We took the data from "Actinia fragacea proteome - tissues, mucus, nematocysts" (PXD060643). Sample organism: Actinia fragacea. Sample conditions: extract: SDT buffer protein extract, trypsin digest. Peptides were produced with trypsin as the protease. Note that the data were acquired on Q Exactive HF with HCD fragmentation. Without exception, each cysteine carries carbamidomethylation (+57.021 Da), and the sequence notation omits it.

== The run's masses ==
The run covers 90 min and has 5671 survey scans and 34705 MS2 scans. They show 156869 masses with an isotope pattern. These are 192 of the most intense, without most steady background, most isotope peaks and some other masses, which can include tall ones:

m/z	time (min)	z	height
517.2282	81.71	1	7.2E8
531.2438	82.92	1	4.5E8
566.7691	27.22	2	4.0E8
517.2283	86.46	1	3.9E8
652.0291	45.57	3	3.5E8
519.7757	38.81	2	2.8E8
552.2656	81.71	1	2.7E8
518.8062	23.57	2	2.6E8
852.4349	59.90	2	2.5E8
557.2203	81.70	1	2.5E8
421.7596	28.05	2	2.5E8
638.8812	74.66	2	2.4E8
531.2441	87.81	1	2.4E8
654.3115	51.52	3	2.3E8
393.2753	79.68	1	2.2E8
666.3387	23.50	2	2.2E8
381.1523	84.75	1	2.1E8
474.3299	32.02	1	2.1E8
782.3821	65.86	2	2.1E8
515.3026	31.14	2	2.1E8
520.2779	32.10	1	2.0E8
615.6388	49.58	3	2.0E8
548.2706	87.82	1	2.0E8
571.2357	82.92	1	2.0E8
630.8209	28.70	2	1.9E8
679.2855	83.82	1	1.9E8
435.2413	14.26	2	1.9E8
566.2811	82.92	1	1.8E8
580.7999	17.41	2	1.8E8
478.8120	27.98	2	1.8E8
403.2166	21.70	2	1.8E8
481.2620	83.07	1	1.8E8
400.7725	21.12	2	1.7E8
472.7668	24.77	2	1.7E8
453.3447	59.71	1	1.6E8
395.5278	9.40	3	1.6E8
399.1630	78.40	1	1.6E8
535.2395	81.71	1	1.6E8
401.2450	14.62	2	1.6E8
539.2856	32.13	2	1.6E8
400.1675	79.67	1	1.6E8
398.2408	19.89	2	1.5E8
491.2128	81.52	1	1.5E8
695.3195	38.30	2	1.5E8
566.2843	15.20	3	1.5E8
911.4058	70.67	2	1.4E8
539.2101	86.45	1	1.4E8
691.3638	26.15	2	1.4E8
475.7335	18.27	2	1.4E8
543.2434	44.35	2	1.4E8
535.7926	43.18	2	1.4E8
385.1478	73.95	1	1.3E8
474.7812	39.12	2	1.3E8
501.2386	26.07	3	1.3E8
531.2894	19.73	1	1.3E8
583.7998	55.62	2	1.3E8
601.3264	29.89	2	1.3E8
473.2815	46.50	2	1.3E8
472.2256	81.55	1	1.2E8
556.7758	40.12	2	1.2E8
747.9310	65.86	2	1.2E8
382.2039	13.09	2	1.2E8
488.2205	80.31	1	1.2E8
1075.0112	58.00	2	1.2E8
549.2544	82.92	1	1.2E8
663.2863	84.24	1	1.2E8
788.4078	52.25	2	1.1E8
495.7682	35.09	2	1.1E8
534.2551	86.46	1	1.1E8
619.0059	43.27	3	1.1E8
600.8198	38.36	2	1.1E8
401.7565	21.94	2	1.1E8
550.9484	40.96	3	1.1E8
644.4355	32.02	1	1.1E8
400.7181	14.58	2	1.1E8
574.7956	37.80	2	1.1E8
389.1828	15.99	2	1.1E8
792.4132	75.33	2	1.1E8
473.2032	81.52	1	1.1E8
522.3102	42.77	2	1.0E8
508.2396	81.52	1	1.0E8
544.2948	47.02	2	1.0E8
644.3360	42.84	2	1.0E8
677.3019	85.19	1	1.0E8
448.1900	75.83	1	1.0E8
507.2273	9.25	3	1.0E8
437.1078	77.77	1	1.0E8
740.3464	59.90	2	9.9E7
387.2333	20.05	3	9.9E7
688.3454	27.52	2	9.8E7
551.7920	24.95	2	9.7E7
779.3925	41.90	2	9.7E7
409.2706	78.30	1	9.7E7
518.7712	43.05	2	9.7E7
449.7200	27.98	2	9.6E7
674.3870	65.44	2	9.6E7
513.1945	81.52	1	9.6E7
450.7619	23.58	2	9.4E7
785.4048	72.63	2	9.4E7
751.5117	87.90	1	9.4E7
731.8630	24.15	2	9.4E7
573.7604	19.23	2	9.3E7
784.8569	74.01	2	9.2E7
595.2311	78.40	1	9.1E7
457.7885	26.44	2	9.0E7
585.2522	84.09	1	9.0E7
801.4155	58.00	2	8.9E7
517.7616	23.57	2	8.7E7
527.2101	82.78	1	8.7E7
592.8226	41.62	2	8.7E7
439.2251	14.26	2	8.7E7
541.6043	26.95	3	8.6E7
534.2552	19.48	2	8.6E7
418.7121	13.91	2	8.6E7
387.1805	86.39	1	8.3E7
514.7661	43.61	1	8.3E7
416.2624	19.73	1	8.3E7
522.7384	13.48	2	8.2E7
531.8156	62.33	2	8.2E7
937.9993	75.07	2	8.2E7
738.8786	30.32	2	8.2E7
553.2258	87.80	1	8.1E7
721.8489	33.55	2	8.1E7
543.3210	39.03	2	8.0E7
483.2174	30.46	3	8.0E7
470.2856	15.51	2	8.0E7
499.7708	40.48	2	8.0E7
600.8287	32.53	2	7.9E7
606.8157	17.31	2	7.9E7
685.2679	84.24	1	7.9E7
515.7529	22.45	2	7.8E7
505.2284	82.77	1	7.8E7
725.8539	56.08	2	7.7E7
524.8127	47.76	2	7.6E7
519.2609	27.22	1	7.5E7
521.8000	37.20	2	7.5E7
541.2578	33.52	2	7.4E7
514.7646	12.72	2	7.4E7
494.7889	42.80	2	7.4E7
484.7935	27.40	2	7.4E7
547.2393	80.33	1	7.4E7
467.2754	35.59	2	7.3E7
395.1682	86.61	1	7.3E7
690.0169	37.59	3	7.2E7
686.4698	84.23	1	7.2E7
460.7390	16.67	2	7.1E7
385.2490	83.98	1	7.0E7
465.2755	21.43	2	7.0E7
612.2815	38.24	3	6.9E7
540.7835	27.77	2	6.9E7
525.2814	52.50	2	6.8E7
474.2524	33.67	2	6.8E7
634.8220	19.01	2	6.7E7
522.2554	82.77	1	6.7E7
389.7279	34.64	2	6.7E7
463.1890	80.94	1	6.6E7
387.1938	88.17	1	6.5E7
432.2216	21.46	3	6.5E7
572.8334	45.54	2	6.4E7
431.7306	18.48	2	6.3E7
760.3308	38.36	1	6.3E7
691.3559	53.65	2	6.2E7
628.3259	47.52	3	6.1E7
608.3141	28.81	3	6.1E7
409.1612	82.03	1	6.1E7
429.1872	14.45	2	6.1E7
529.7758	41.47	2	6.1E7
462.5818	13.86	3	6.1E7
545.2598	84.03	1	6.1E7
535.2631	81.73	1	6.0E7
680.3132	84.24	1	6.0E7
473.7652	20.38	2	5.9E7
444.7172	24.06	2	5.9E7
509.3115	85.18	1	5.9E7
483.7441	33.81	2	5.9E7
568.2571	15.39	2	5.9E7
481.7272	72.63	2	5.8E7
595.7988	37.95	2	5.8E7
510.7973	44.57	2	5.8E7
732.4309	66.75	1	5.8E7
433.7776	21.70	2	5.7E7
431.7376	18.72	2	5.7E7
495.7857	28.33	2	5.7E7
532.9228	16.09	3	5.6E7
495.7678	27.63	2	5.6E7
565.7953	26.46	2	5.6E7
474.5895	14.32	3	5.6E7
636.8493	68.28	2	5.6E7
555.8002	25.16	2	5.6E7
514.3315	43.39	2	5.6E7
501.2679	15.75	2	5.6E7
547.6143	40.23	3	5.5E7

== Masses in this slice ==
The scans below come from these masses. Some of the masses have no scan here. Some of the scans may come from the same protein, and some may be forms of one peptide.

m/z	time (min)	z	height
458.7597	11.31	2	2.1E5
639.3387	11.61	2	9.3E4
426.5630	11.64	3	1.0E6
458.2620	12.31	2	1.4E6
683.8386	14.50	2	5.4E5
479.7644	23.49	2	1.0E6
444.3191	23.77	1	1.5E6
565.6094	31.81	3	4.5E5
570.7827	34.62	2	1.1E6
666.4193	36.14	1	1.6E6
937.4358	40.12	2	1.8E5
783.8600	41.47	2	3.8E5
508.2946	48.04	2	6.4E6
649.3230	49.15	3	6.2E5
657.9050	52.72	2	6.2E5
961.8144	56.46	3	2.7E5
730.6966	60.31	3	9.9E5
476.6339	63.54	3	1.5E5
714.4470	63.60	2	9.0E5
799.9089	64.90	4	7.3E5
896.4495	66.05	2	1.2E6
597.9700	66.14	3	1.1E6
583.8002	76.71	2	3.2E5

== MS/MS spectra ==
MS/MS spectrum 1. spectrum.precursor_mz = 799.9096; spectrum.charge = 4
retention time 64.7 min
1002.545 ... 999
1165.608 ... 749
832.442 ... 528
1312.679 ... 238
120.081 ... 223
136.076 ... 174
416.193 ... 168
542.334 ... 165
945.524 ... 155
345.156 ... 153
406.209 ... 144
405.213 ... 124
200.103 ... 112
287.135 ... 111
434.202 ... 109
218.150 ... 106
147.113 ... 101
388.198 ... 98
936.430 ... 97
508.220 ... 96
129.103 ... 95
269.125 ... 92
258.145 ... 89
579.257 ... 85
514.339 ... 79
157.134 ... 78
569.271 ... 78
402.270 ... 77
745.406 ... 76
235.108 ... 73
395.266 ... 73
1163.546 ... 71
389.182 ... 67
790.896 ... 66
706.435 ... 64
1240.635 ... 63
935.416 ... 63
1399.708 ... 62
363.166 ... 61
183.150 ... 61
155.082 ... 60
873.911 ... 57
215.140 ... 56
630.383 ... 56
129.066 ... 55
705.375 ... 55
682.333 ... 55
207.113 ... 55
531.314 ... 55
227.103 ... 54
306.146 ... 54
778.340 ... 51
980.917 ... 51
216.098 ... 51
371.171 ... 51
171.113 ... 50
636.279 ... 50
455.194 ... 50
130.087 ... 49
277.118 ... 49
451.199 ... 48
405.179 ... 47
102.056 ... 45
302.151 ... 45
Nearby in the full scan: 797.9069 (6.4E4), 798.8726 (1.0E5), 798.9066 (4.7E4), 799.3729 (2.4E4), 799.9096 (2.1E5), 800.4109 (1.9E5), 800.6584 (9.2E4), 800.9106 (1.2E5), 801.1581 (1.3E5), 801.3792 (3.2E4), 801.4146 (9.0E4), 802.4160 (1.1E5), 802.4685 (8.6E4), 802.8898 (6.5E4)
Fragment assignments:
147.113 → y_1
705.375 → y_7
873.911 → y_17^2+
1240.635 → b_12
129.103 → y_1-H2O
130.087 → y_1-NH3
157.134 → a_2
102.056 → immonium E
Match: AIEAAADEEKLVPLPGETPESCALELGATSK (confidence 60%)

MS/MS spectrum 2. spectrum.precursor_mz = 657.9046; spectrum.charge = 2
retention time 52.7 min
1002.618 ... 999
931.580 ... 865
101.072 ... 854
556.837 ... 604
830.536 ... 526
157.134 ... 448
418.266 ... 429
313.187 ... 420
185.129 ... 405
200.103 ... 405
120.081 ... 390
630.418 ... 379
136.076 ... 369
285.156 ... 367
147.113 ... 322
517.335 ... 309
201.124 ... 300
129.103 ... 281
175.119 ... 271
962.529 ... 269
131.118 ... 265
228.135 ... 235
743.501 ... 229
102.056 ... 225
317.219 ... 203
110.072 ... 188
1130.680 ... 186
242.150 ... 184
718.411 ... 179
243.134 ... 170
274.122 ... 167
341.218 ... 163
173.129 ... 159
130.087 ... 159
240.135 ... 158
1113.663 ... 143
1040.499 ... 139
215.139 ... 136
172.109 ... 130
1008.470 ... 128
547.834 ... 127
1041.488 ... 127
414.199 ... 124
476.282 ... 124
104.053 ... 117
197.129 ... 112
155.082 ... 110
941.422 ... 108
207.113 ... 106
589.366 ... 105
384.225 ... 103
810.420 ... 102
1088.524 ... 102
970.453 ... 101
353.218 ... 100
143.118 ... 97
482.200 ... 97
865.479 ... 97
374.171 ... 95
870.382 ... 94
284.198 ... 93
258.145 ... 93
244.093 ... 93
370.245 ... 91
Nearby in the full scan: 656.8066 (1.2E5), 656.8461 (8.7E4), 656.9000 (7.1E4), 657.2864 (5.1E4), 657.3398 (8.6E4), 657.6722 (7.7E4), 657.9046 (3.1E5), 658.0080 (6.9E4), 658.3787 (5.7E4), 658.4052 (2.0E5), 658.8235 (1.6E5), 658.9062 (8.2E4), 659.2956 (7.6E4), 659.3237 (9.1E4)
Fragment assignments:
147.113 → y_1
317.219 → y_3
418.266 → y_4
517.335 → y_5
630.418 → y_6
743.501 → y_7
830.536 → y_8
931.580 → y_9
1002.618 → y_10
1130.680 → y_11
185.129 → b_2
313.187 → b_3
384.225 → b_4
129.103 → y_1-H2O
130.087 → y_1-NH3
1113.663 → y_11-NH3
556.837 → y_11-H2O^2+
157.134 → a_2
172.109 → int(AQ-CO)
173.129 → int(SL-CO)
200.103 → int(AQ)
201.124 → int(SL)
240.135 → int(VTG-H2O)
258.145 → int(VTG)
101.072 → immonium Q
Match: LAQATSLLVTGIK (confidence 99%)

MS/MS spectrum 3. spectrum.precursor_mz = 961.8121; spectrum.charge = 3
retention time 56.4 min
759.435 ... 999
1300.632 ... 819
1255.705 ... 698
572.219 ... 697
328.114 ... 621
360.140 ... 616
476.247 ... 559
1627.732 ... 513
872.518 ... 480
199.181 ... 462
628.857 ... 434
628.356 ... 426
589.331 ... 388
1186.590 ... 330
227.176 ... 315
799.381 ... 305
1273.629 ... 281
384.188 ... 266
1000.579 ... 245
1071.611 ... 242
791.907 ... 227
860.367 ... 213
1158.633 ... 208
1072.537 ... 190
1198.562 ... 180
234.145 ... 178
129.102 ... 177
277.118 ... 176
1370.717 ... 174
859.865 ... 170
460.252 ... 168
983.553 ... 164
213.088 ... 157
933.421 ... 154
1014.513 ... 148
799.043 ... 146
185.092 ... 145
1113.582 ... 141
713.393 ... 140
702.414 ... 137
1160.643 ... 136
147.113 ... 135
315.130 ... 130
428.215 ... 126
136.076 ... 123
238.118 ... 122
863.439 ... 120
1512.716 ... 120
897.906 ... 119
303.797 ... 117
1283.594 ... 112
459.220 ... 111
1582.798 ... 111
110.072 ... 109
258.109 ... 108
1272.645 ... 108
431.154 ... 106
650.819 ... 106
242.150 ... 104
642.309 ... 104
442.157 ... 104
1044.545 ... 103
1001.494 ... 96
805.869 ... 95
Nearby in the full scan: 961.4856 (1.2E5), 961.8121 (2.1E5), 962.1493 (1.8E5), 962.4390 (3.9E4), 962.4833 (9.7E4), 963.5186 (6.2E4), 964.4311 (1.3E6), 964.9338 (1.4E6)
Fragment assignments:
147.113 → y_1
234.145 → y_2
476.247 → y_4
589.331 → y_5
702.414 → y_6
759.435 → y_7
872.518 → y_8
1000.579 → y_9
1071.611 → y_10
1255.705 → y_12
628.356 → y_12^2+
1370.717 → y_13
1582.798 → y_15
791.907 → y_15^2+
227.176 → b_2
1072.537 → b_9
1186.590 → b_10
1300.632 → b_11
650.819 → b_11^2+
1512.716 → b_13
1627.732 → b_14
129.102 → y_1-H2O
459.220 → y_4-NH3
983.553 → y_9-NH3
1283.594 → b_11-NH3
642.309 → b_11-NH3^2+
805.869 → b_14-NH3^2+
897.906 → b_16-NH3^2+
933.421 → b_17-NH3^2+
199.181 → a_2
1044.545 → a_9
185.092 → int(PS)
213.088 → int(PD)
242.150 → int(QL)
328.114 → int(PDD)
384.188 → int(PSAQ)
442.157 → int(NPDD)
628.857 → y_12^2+ iso1
Match: LLESLRECANNPDDPSAQLGLINQSK at M+1 (confidence 90%)

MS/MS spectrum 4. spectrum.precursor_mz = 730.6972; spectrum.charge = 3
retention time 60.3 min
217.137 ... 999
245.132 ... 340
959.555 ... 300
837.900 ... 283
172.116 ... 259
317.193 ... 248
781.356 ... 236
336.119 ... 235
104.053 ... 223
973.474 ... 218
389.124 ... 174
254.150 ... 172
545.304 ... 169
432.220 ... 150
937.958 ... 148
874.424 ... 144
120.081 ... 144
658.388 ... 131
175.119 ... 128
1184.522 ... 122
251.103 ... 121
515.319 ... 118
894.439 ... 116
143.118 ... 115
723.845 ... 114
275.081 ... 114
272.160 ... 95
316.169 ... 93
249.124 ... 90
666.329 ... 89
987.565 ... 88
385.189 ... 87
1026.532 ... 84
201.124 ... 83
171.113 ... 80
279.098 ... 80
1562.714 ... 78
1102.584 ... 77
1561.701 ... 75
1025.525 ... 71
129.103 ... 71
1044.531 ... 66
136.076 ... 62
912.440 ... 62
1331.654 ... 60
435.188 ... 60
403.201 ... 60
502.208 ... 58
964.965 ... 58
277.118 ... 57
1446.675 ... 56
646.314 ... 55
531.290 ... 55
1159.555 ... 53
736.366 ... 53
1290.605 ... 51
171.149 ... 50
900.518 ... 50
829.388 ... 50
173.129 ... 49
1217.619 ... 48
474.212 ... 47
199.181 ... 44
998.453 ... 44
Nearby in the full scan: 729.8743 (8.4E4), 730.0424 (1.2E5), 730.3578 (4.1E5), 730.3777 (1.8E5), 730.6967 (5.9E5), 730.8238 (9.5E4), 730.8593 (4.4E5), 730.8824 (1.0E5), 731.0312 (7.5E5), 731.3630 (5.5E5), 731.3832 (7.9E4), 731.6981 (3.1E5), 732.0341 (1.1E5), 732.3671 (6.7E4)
Fragment assignments:
175.119 → y_1
317.193 → y_3
432.220 → y_4
545.304 → y_5
658.388 → y_6
900.518 → y_8
987.565 → y_9
1102.584 → y_10
1217.619 → y_11
1331.654 → y_12
666.329 → y_12^2+
1446.675 → y_13
723.845 → y_13^2+
1561.701 → y_14
781.356 → y_14^2+
837.900 → y_15^2+
894.439 → y_16^2+
937.958 → y_17^2+
245.132 → b_2
316.169 → b_3
403.201 → b_4
973.474 → b_9
829.388 → y_15-NH3^2+
964.965 → y_18-NH3^2+
385.189 → b_4-H2O
217.137 → a_2
173.129 → int(SL-CO)
201.124 → int(SL)
254.150 → int(IAS-H2O)
272.160 → int(IAS)
104.053 → immonium M
1562.714 → y_14 iso1
Match: MIASLLDDNDDSNKLLDAAR (confidence 99%)

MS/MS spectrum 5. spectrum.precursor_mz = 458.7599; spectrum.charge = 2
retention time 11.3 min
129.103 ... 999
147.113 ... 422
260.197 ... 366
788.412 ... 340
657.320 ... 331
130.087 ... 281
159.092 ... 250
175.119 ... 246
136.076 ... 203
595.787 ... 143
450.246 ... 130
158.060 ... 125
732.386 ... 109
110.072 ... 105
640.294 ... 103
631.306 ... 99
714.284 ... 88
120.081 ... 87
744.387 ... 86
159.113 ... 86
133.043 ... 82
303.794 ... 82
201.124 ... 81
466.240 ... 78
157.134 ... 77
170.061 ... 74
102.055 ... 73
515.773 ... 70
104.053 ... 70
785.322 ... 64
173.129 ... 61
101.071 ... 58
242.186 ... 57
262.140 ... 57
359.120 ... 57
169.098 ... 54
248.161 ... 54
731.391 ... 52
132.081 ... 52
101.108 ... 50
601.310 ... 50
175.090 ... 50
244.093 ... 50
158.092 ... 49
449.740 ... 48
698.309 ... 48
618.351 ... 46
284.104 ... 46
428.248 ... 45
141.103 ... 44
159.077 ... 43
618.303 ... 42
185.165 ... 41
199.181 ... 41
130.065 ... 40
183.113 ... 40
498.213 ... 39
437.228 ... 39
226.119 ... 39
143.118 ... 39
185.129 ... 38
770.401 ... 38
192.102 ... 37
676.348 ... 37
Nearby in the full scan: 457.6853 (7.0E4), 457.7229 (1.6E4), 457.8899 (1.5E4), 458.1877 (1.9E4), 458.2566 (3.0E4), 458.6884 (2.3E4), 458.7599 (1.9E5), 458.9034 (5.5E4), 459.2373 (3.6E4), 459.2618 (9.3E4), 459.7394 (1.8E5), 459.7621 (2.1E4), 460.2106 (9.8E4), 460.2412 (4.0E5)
Fragment assignments:
147.113 → y_1
260.197 → y_2
618.303 → y_5
731.391 → y_6
788.412 → y_7
428.248 → b_4
657.320 → b_6
770.401 → b_7
129.103 → y_1-H2O
130.087 → y_1-NH3
242.186 → y_2-H2O
169.098 → b_2-NH3
640.294 → b_6-NH3
101.108 → a_1
450.246 → p-NH3^2+
359.120 → int(END)
102.055 → immonium E
Match: KGLENDLK (confidence 99%)

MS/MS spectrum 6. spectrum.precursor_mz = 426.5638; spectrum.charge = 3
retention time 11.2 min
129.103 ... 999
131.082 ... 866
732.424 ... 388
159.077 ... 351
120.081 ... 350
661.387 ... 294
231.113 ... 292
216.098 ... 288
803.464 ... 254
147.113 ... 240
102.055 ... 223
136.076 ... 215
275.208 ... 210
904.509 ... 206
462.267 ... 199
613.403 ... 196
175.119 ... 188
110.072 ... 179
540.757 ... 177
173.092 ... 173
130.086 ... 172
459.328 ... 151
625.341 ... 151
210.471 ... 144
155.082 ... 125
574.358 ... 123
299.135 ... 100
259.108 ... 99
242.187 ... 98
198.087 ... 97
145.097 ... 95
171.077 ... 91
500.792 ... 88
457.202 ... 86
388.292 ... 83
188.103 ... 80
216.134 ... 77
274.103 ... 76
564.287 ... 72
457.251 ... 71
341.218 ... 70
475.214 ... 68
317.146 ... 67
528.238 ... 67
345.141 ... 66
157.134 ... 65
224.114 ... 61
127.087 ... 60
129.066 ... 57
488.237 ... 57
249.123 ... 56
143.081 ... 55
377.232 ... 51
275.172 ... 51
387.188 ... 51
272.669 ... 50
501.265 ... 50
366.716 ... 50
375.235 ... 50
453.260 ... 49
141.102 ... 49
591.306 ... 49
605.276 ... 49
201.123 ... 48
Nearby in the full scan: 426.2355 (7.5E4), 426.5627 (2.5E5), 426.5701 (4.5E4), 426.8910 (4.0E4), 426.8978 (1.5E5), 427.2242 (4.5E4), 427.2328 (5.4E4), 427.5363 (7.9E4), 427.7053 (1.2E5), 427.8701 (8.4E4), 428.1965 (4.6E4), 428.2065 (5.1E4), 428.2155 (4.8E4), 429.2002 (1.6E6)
Fragment assignments:
147.113 → y_1
275.208 → y_2
388.292 → y_3
459.328 → y_4
574.358 → y_5
661.387 → y_6
732.424 → y_7
366.716 → y_7^2+
803.464 → y_8
904.509 → y_9
159.077 → b_2
475.214 → b_5
129.103 → y_1-H2O
130.086 → y_1-NH3
501.265 → y_10-NH3^2+
457.202 → b_5-H2O
528.238 → b_6-H2O
131.082 → a_2
274.103 → int(ASD)
299.135 → int(TNT-H2O)
317.146 → int(TNT)
345.141 → int(AASD)
387.188 → int(SDAL)
Match: SATNTAASDALKK (confidence 99%)

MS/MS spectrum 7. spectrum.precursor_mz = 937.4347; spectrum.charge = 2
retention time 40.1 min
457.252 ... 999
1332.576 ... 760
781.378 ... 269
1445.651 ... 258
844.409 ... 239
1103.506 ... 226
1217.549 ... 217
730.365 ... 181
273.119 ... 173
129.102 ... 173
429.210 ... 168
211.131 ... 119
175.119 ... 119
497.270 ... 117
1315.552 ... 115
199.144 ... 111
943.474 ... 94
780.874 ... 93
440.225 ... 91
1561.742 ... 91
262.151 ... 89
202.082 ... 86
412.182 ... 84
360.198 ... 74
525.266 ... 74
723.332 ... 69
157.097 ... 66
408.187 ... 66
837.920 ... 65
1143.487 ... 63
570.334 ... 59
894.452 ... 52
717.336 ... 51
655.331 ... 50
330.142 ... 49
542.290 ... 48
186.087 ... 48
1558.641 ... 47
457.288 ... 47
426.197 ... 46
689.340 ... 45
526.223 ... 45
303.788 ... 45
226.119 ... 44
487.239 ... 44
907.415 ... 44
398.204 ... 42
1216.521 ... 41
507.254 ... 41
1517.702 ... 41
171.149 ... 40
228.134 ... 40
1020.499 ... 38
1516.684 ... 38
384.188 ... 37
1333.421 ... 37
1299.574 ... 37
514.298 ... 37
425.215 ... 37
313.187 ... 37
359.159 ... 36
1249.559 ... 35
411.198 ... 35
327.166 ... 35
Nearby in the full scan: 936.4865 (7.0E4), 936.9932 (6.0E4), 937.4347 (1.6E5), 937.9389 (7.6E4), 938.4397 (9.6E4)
Fragment assignments:
175.119 → y_1
360.198 → y_3
457.252 → y_4
570.334 → y_5
730.365 → y_6
844.409 → y_7
943.474 → y_8
1103.506 → y_9
1217.549 → y_10
1332.576 → y_11
1445.651 → y_12
723.332 → y_12^2+
1516.684 → y_13
157.097 → b_2
429.210 → b_5
542.290 → b_6
440.225 → y_4-NH3
1315.552 → y_11-NH3
226.119 → b_3-H2O
411.198 → b_5-H2O
412.182 → b_5-NH3
525.266 → b_6-NH3
129.102 → a_2
514.298 → a_6
186.087 → int(NA)
202.082 → int(SN)
273.119 → int(SNA)
Match: GVSNALN[Deamidated]NCVNCLPGQR (confidence 98%)

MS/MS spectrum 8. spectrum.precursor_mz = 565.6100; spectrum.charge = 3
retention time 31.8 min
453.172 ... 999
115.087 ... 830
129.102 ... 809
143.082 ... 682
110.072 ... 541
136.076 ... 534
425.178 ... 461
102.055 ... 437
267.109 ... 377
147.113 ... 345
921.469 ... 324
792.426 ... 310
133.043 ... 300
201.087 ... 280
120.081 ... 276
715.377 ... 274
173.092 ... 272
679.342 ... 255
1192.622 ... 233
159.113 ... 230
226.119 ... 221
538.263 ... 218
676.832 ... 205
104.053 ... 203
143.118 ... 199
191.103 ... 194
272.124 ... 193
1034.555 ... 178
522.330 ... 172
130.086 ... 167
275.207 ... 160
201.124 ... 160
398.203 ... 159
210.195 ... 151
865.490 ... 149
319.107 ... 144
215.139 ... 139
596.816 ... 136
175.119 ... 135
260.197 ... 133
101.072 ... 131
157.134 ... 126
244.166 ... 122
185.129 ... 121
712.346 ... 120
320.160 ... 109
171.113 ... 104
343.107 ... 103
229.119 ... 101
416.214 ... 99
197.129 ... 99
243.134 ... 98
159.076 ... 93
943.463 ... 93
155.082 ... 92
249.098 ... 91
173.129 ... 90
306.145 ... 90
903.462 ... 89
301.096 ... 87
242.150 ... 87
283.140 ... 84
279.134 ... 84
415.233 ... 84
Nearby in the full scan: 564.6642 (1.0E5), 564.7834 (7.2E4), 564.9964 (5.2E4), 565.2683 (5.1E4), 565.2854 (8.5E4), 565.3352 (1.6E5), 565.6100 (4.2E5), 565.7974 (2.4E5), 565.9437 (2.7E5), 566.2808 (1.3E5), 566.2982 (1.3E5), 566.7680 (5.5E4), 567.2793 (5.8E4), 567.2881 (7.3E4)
Fragment assignments:
147.113 → y_1
275.207 → y_2
679.342 → y_6
792.426 → y_7
921.469 → y_8
1034.555 → y_9
1192.622 → y_11
596.816 → y_11^2+
676.832 → y_12^2+
712.346 → y_13^2+
143.082 → b_2
272.124 → b_3
129.102 → y_1-H2O
130.086 → y_1-NH3
903.462 → y_8-H2O
115.087 → a_2
301.096 → int(CGT-H2O)
319.107 → int(CGT)
102.055 → immonium E
104.053 → immonium M
133.043 → immonium C(cam)
Match: AAEACGTLELDSAMKK (confidence 99%)

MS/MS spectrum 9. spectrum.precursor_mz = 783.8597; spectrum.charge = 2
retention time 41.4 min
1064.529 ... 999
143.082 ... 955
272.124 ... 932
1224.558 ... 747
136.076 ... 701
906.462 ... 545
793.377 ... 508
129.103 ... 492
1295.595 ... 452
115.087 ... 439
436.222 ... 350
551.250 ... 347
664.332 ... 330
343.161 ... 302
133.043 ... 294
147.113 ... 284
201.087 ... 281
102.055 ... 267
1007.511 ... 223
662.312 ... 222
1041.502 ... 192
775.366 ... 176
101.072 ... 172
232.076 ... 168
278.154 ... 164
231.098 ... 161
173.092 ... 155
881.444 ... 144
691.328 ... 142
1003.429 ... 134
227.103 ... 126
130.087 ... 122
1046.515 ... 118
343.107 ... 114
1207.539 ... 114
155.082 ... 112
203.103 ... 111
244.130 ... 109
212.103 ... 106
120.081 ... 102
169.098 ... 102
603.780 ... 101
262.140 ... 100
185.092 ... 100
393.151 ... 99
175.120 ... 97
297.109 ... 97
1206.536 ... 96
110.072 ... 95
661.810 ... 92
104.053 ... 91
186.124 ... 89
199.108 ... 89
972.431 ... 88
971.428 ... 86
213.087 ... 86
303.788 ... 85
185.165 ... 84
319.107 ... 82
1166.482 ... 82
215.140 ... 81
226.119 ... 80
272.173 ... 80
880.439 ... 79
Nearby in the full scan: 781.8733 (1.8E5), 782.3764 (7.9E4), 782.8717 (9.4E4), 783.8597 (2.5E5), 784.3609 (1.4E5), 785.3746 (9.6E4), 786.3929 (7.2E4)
Relative to scan 8, this peptide measures about 128.10 Da lighter. The peaks in common include scan 8's b_2, b_3 and y_1. Shifted by that mass: that scan's y_6 to 551.250 (y_5 here), y_7 to 664.332 (y_6 here), y_8 to 793.377 (y_7 here), y_9 to 906.462 (y_8 here), y_11 to 1064.529 (y_10 here).
Fragment assignments:
147.113 → y_1
278.154 → y_2
436.222 → y_4
551.250 → y_5
664.332 → y_6
793.377 → y_7
906.462 → y_8
1007.511 → y_9
1064.529 → y_10
1224.558 → y_11
1295.595 → y_12
143.082 → b_2
272.124 → b_3
343.161 → b_4
129.103 → y_1-H2O
130.087 → y_1-NH3
775.366 → y_7-H2O
1046.515 → y_10-H2O
1207.539 → y_11-NH3
603.780 → y_11-H2O^2+
115.087 → a_2
244.130 → a_3
173.092 → int(AE-CO)
201.087 → int(AE)
215.140 → int(TL)
232.076 → int(AC)
319.107 → int(CGT)
102.055 → immonium E
104.053 → immonium M
133.043 → immonium C(cam)
Match: AAEACGTLELDSAMK (confidence 99%)

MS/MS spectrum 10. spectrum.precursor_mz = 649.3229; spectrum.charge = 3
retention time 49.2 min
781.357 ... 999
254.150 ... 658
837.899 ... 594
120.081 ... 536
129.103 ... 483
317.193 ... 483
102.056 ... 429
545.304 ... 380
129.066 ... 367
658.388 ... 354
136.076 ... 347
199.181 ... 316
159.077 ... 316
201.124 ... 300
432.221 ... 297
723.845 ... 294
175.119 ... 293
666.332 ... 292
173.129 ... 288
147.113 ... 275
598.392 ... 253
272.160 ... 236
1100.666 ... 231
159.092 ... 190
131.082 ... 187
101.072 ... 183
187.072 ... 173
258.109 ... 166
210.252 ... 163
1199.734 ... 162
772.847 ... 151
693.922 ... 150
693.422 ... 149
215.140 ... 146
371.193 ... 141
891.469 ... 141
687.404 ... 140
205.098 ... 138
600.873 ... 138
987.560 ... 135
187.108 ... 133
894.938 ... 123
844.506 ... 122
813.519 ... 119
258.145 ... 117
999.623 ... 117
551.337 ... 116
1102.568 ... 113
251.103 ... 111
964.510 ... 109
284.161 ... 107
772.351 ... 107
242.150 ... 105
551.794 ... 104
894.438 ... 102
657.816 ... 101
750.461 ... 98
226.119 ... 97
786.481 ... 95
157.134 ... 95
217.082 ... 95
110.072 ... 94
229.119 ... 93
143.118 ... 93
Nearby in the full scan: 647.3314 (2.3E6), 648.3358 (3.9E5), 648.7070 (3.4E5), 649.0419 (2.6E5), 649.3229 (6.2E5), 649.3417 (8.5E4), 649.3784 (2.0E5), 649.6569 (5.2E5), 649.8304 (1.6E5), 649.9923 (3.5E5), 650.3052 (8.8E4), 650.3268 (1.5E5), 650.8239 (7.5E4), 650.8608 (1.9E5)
Against scan 4, the neutral mass is about 244.12 Da lighter. The peaks in common include scan 4's y_5, y_6, y_9, y_12^2+, y_13^2+, y_14^2+, y_15^2+ and y_16^2+. Shifted by that mass: scan 4's b_4 to 159.077 (b_2 here).
Fragment assignments:
175.119 → y_1
317.193 → y_3
432.221 → y_4
545.304 → y_5
658.388 → y_6
786.481 → y_7
987.560 → y_9
551.794 → y_10^2+
666.332 → y_12^2+
723.845 → y_13^2+
781.357 → y_14^2+
837.899 → y_15^2+
894.438 → y_16^2+
159.077 → b_2
272.160 → b_3
657.816 → y_12-NH3^2+
772.351 → y_14-H2O^2+
772.847 → y_14-NH3^2+
254.150 → b_3-H2O
131.082 → a_2
173.129 → int(SL-CO)
187.072 → int(DA)
201.124 → int(SL)
229.119 → int(LD)
258.109 → int(DAA)
371.193 → int(LDAA)
894.938 → y_16^2+ iso1
Match: ASLLDDNDDSNKLLDAAR (confidence 99%)

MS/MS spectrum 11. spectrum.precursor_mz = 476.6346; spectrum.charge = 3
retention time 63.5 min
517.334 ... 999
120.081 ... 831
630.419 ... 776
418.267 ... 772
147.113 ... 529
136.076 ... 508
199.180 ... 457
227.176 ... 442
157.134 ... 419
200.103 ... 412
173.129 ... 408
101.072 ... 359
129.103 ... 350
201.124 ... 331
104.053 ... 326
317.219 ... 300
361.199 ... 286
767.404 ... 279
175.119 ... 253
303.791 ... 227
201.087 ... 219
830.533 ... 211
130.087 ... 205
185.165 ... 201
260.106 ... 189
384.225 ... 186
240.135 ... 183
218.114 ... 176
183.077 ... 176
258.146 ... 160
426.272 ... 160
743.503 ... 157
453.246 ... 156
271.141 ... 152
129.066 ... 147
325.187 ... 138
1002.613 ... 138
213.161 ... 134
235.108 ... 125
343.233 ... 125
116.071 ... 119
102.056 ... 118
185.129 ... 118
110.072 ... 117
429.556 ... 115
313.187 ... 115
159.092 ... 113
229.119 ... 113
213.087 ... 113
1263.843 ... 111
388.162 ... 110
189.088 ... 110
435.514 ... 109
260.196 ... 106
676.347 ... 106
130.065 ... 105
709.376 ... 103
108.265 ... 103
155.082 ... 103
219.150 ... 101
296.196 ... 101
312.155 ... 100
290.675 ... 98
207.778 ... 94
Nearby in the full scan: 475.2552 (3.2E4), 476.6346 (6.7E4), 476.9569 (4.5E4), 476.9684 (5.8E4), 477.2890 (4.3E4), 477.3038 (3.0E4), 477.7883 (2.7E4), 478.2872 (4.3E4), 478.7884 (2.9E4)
Against scan 2, this peptide measures about 113.09 Da heavier. The peaks in common include scan 2's y_1, y_3, y_4, y_5, y_6, y_7, y_8 and y_10. Shifted by that mass: that scan's b_3 to 426.272 (b_4 here).
Fragment assignments:
147.113 → y_1
260.196 → y_2
317.219 → y_3
418.267 → y_4
517.334 → y_5
630.419 → y_6
743.503 → y_7
830.533 → y_8
1002.613 → y_10
227.176 → b_2
426.272 → b_4
129.103 → y_1-H2O
130.087 → y_1-NH3
201.124 → y_4-NH3^2+
199.180 → a_2
240.135 → int(VTG-H2O)
258.146 → int(VTG)
271.141 → int(AQA)
313.187 → int(LAQ)
384.225 → int(LAQA)
101.072 → immonium Q
Match: ILAQATSLLVTGIK (confidence 99%)

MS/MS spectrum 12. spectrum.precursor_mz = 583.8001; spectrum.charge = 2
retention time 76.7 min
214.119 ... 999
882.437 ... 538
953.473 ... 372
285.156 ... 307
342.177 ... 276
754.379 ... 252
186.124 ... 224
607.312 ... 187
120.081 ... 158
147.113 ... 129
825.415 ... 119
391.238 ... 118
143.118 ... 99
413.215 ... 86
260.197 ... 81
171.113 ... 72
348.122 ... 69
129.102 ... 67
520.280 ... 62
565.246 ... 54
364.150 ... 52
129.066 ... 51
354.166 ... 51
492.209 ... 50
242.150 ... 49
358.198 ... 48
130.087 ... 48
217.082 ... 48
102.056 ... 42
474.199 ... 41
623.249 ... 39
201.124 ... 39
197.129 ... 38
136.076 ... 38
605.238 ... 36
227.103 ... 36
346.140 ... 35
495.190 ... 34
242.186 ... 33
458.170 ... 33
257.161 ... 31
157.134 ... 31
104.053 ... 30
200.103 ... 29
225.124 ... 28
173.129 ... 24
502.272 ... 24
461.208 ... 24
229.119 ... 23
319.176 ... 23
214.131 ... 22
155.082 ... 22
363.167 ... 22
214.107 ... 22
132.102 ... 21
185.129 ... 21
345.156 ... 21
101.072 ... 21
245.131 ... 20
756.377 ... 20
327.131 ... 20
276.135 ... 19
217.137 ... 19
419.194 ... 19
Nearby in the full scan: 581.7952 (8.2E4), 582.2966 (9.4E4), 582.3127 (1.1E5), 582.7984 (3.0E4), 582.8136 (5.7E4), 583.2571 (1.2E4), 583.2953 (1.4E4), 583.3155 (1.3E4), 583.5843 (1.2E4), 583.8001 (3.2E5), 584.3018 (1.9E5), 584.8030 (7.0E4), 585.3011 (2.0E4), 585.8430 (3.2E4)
Fragment assignments:
147.113 → y_1
260.197 → y_2
391.238 → y_3
520.280 → y_4
607.312 → y_5
754.379 → y_6
825.415 → y_7
882.437 → y_8
953.473 → y_9
214.119 → b_2
285.156 → b_3
342.177 → b_4
413.215 → b_5
129.102 → y_1-H2O
130.087 → y_1-NH3
242.186 → y_2-H2O
502.272 → y_4-H2O
186.124 → a_2
257.161 → a_3
101.072 → int(AG-CO)
129.066 → int(AG)
157.134 → int(LA-CO)
185.129 → int(LA)
200.103 → int(AGA)
217.082 → int(SE)
217.137 → int(ML-CO)
242.150 → int(LAG)
245.131 → int(ML)
276.135 → int(GAF)
346.140 → int(FSE-H2O)
348.122 → int(SEM)
363.167 → int(GAFS)
364.150 → int(FSE)
461.208 → int(SEML)
495.190 → int(FSEM)
102.056 → immonium E
104.053 → immonium M
120.081 → immonium F
Match: [Carbamyl]-GLAGAFSEMLK (confidence 85%)

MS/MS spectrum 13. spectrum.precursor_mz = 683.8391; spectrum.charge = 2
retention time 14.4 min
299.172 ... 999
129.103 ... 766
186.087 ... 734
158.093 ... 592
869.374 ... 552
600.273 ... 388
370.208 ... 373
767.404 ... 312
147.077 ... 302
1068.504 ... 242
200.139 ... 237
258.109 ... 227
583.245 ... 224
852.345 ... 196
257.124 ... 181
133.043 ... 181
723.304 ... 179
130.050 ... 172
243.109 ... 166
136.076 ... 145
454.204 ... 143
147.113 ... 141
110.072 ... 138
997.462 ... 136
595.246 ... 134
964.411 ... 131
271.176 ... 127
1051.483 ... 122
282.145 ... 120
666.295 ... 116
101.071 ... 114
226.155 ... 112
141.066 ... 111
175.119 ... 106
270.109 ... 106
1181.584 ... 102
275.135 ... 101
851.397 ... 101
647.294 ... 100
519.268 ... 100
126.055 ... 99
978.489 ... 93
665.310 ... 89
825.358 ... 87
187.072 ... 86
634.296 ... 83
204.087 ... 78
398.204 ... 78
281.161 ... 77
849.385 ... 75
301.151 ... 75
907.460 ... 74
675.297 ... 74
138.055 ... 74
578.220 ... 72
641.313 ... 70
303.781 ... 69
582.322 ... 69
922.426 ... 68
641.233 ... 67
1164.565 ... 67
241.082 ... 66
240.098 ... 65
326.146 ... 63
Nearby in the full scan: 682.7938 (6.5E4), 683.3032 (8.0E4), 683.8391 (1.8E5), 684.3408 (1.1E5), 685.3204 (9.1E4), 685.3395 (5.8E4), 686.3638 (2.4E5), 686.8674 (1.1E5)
Fragment assignments:
147.077 → y_1
275.135 → y_2
600.273 → y_5
869.374 → y_8
997.462 → y_9
1068.504 → y_10
1181.584 → y_11
186.087 → b_2
299.172 → b_3
370.208 → b_4
767.404 → b_8
978.489 → b_10
130.050 → y_1-NH3
257.124 → y_2-H2O
258.109 → y_2-NH3
583.245 → y_5-NH3
852.345 → y_8-NH3
1051.483 → y_10-NH3
1164.565 → y_11-NH3
281.161 → b_3-H2O
282.145 → b_3-NH3
158.093 → a_2
271.176 → a_3
200.139 → int(AK)
226.155 → int(KP)
243.109 → int(NQ)
270.109 → int(PGD)
326.146 → int(PNN)
398.204 → int(KPGD)
454.204 → int(PNNQ)
595.246 → int(PGDPNN)
101.071 → immonium Q
Match: NALAKPGDPNNQQ (confidence 99%)

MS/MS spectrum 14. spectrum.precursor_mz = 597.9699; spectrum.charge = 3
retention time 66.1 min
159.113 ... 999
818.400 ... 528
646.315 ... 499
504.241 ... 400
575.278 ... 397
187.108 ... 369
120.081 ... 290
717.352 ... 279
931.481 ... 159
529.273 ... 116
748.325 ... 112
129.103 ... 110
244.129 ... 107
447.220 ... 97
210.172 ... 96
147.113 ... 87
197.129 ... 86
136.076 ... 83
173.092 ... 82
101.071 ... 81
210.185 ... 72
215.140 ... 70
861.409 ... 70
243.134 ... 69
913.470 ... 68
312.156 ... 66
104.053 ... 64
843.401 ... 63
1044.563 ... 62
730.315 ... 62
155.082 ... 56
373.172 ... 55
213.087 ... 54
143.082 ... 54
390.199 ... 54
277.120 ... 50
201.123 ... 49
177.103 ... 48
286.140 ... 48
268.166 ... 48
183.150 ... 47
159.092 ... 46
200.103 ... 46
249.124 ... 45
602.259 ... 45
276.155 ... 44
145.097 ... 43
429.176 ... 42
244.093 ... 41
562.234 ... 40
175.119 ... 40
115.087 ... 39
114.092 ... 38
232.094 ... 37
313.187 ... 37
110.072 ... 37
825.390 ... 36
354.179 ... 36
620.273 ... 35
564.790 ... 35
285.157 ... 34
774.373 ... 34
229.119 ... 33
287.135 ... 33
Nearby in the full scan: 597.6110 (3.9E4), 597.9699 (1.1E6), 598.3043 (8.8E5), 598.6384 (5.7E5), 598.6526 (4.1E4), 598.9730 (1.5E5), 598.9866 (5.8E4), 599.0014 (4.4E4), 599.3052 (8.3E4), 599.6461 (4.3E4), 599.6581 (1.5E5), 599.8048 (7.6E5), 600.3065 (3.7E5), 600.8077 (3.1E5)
Fragment assignments:
147.113 → y_1
276.155 → y_2
390.199 → y_3
447.220 → y_4
504.241 → y_5
575.278 → y_6
646.315 → y_7
717.352 → y_8
818.400 → y_9
931.481 → y_10
1044.563 → y_11
187.108 → b_2
244.129 → b_3
620.273 → b_7
748.325 → b_8
861.409 → b_9
129.103 → y_1-H2O
373.172 → y_3-NH3
913.470 → y_10-H2O
602.259 → b_7-H2O
730.315 → b_8-H2O
843.401 → b_9-H2O
159.113 → a_2
115.087 → int(AA-CO)
143.082 → int(AA)
145.097 → int(TA-CO)
155.082 → int(TA-H2O)
173.092 → int(TA)
197.129 → int(LT-H2O)
200.103 → int(AQ)
215.140 → int(LT)
232.094 → int(GSS)
244.093 → int(NE)
313.187 → int(AQL)
101.071 → immonium Q
104.053 → immonium M
Match: SVGSSMAQLLTAAAGGNEK (confidence 99%)

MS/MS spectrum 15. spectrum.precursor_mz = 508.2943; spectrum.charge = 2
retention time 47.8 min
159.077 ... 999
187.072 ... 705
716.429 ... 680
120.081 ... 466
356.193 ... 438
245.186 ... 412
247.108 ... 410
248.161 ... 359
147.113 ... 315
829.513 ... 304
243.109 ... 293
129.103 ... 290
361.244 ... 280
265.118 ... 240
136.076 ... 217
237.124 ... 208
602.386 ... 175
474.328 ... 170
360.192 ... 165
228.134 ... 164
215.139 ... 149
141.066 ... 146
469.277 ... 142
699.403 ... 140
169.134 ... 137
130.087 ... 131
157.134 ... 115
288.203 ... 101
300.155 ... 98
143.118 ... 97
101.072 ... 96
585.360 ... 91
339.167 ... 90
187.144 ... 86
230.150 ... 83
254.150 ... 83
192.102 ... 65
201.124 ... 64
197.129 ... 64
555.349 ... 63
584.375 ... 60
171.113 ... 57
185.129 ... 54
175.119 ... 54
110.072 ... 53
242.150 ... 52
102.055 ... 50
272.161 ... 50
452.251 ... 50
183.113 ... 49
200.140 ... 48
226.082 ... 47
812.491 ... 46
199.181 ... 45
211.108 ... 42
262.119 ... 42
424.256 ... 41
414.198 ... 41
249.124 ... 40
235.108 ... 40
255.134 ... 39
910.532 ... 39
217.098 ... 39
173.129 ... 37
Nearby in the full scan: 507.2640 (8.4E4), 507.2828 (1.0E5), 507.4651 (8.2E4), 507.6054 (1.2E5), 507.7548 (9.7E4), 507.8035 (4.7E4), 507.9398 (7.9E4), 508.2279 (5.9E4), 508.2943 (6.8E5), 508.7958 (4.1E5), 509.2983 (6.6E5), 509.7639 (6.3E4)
Fragment assignments:
147.113 → y_1
248.161 → y_2
361.244 → y_3
474.328 → y_4
602.386 → y_5
716.429 → y_6
829.513 → y_7
187.072 → b_2
300.155 → b_3
414.198 → b_4
129.103 → y_1-H2O
130.087 → y_1-NH3
230.150 → y_2-H2O
584.375 → y_5-H2O
585.360 → y_5-NH3
699.403 → y_6-NH3
812.491 → y_7-NH3
159.077 → a_2
272.161 → a_3
157.134 → int(AL-CO)
185.129 → int(AL)
187.144 → int(LT-CO)
197.129 → int(LT-H2O)
200.140 → int(LN-CO)
215.139 → int(LT)
228.134 → int(LN)
242.150 → int(QL)
243.109 → int(NQ)
356.193 → int(LNQ)
469.277 → int(LNQL)
101.072 → immonium Q
Match: DALNQLLTK (confidence 99%)

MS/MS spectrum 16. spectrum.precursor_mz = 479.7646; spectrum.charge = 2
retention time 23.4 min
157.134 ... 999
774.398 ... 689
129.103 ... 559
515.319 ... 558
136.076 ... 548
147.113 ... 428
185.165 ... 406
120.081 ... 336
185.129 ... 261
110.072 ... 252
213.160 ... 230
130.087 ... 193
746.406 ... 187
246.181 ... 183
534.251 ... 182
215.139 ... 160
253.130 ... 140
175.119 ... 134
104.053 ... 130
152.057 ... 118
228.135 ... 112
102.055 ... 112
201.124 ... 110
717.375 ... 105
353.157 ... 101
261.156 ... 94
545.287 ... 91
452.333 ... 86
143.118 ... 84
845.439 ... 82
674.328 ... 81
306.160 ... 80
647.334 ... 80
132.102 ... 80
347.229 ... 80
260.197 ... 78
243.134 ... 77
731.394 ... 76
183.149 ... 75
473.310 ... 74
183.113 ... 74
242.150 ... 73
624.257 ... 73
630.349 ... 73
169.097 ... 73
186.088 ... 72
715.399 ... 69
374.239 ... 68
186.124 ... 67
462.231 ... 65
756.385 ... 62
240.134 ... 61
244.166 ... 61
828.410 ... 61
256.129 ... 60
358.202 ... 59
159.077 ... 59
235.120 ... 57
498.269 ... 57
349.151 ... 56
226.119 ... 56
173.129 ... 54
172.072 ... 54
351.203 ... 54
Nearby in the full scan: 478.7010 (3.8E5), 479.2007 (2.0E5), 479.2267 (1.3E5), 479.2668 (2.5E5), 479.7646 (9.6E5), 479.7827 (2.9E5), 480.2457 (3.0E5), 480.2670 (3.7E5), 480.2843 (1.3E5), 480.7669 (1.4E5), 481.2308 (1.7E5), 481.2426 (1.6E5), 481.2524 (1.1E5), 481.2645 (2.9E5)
Fragment assignments:
147.113 → y_1
260.197 → y_2
347.229 → y_3
515.319 → y_5
630.349 → y_6
717.375 → y_7
774.398 → y_8
185.129 → b_2
242.150 → b_3
129.103 → y_1-H2O
130.087 → y_1-NH3
756.385 → y_8-H2O
157.134 → a_2
256.129 → int(PAS)
Match: ALGSDPASLK (confidence 99%)

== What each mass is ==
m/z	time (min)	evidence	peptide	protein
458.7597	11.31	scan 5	KGLENDLK	Talin-2-like (A0A6P8IU60)
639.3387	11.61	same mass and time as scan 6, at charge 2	SATNTAASDALKK	Talin-2-like (A0A6P8IU60)
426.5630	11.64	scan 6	SATNTAASDALKK	Talin-2-like (A0A6P8IU60)
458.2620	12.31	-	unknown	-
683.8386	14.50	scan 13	NALAKPGDPNNQQ	Talin-2-like (A0A6P8IU60)
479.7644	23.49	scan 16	ALGSDPASLK	Talin-2-like (A0A6P8IU60)
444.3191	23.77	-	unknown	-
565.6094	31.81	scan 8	AAEACGTLELDSAMKK	Talin-2-like (A0A6P8IU60)
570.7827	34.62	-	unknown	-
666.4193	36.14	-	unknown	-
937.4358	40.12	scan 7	GVSNALN[Deamidated]NCVNCLPGQR	Talin-2-like (A0A6P8IU60)
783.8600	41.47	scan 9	AAEACGTLELDSAMK	Talin-2-like (A0A6P8IU60)
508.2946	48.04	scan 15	DALNQLLTK	Talin-2-like (A0A6P8IU60)
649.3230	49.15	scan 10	ASLLDDNDDSNKLLDAAR	Talin-2-like (A0A6P8IU60)
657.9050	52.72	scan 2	LAQATSLLVTGIK	Talin-2-like (A0A6P8IU60)
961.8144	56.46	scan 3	LLESLRECANNPDDPSAQLGLINQSK at M+1	Talin-2-like (A0A6P8IU60)
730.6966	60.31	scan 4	MIASLLDDNDDSNKLLDAAR	Talin-2-like (A0A6P8IU60)
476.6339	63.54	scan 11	ILAQATSLLVTGIK	Talin-2-like (A0A6P8IU60)
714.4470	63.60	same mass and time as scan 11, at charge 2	ILAQATSLLVTGIK	Talin-2-like (A0A6P8IU60)
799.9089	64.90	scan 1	AIEAAADEEKLVPLPGETPESCALELGATSK (uncertain)	Talin-2-like (A0A6P8IU60), if the peptide is right
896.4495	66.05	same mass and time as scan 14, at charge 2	SVGSSMAQLLTAAAGGNEK	Talin-2-like (A0A6P8IU60)
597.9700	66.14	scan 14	SVGSSMAQLLTAAAGGNEK	Talin-2-like (A0A6P8IU60)
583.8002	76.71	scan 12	[Carbamyl]-GLAGAFSEMLK	Talin-2-like (A0A6P8IU60)

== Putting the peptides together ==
- Scans 2, 3, 4, 5, 6, 7, 8, 9, 10, 11, 12, 13, 14, 15 and 16: 15 peptides of Talin-2-like (LOC116304195, A0A6P8IU60, Actinia tenebrosa). These scans cover residues 541-550, 613-643, 798-806, 850-863, 921-933, 987-1012, 1062-1077, 1079-1086, 1118-1136, 1192-1204 and 1212-1228 of its 2562 residues. Scan 1 may belong here too.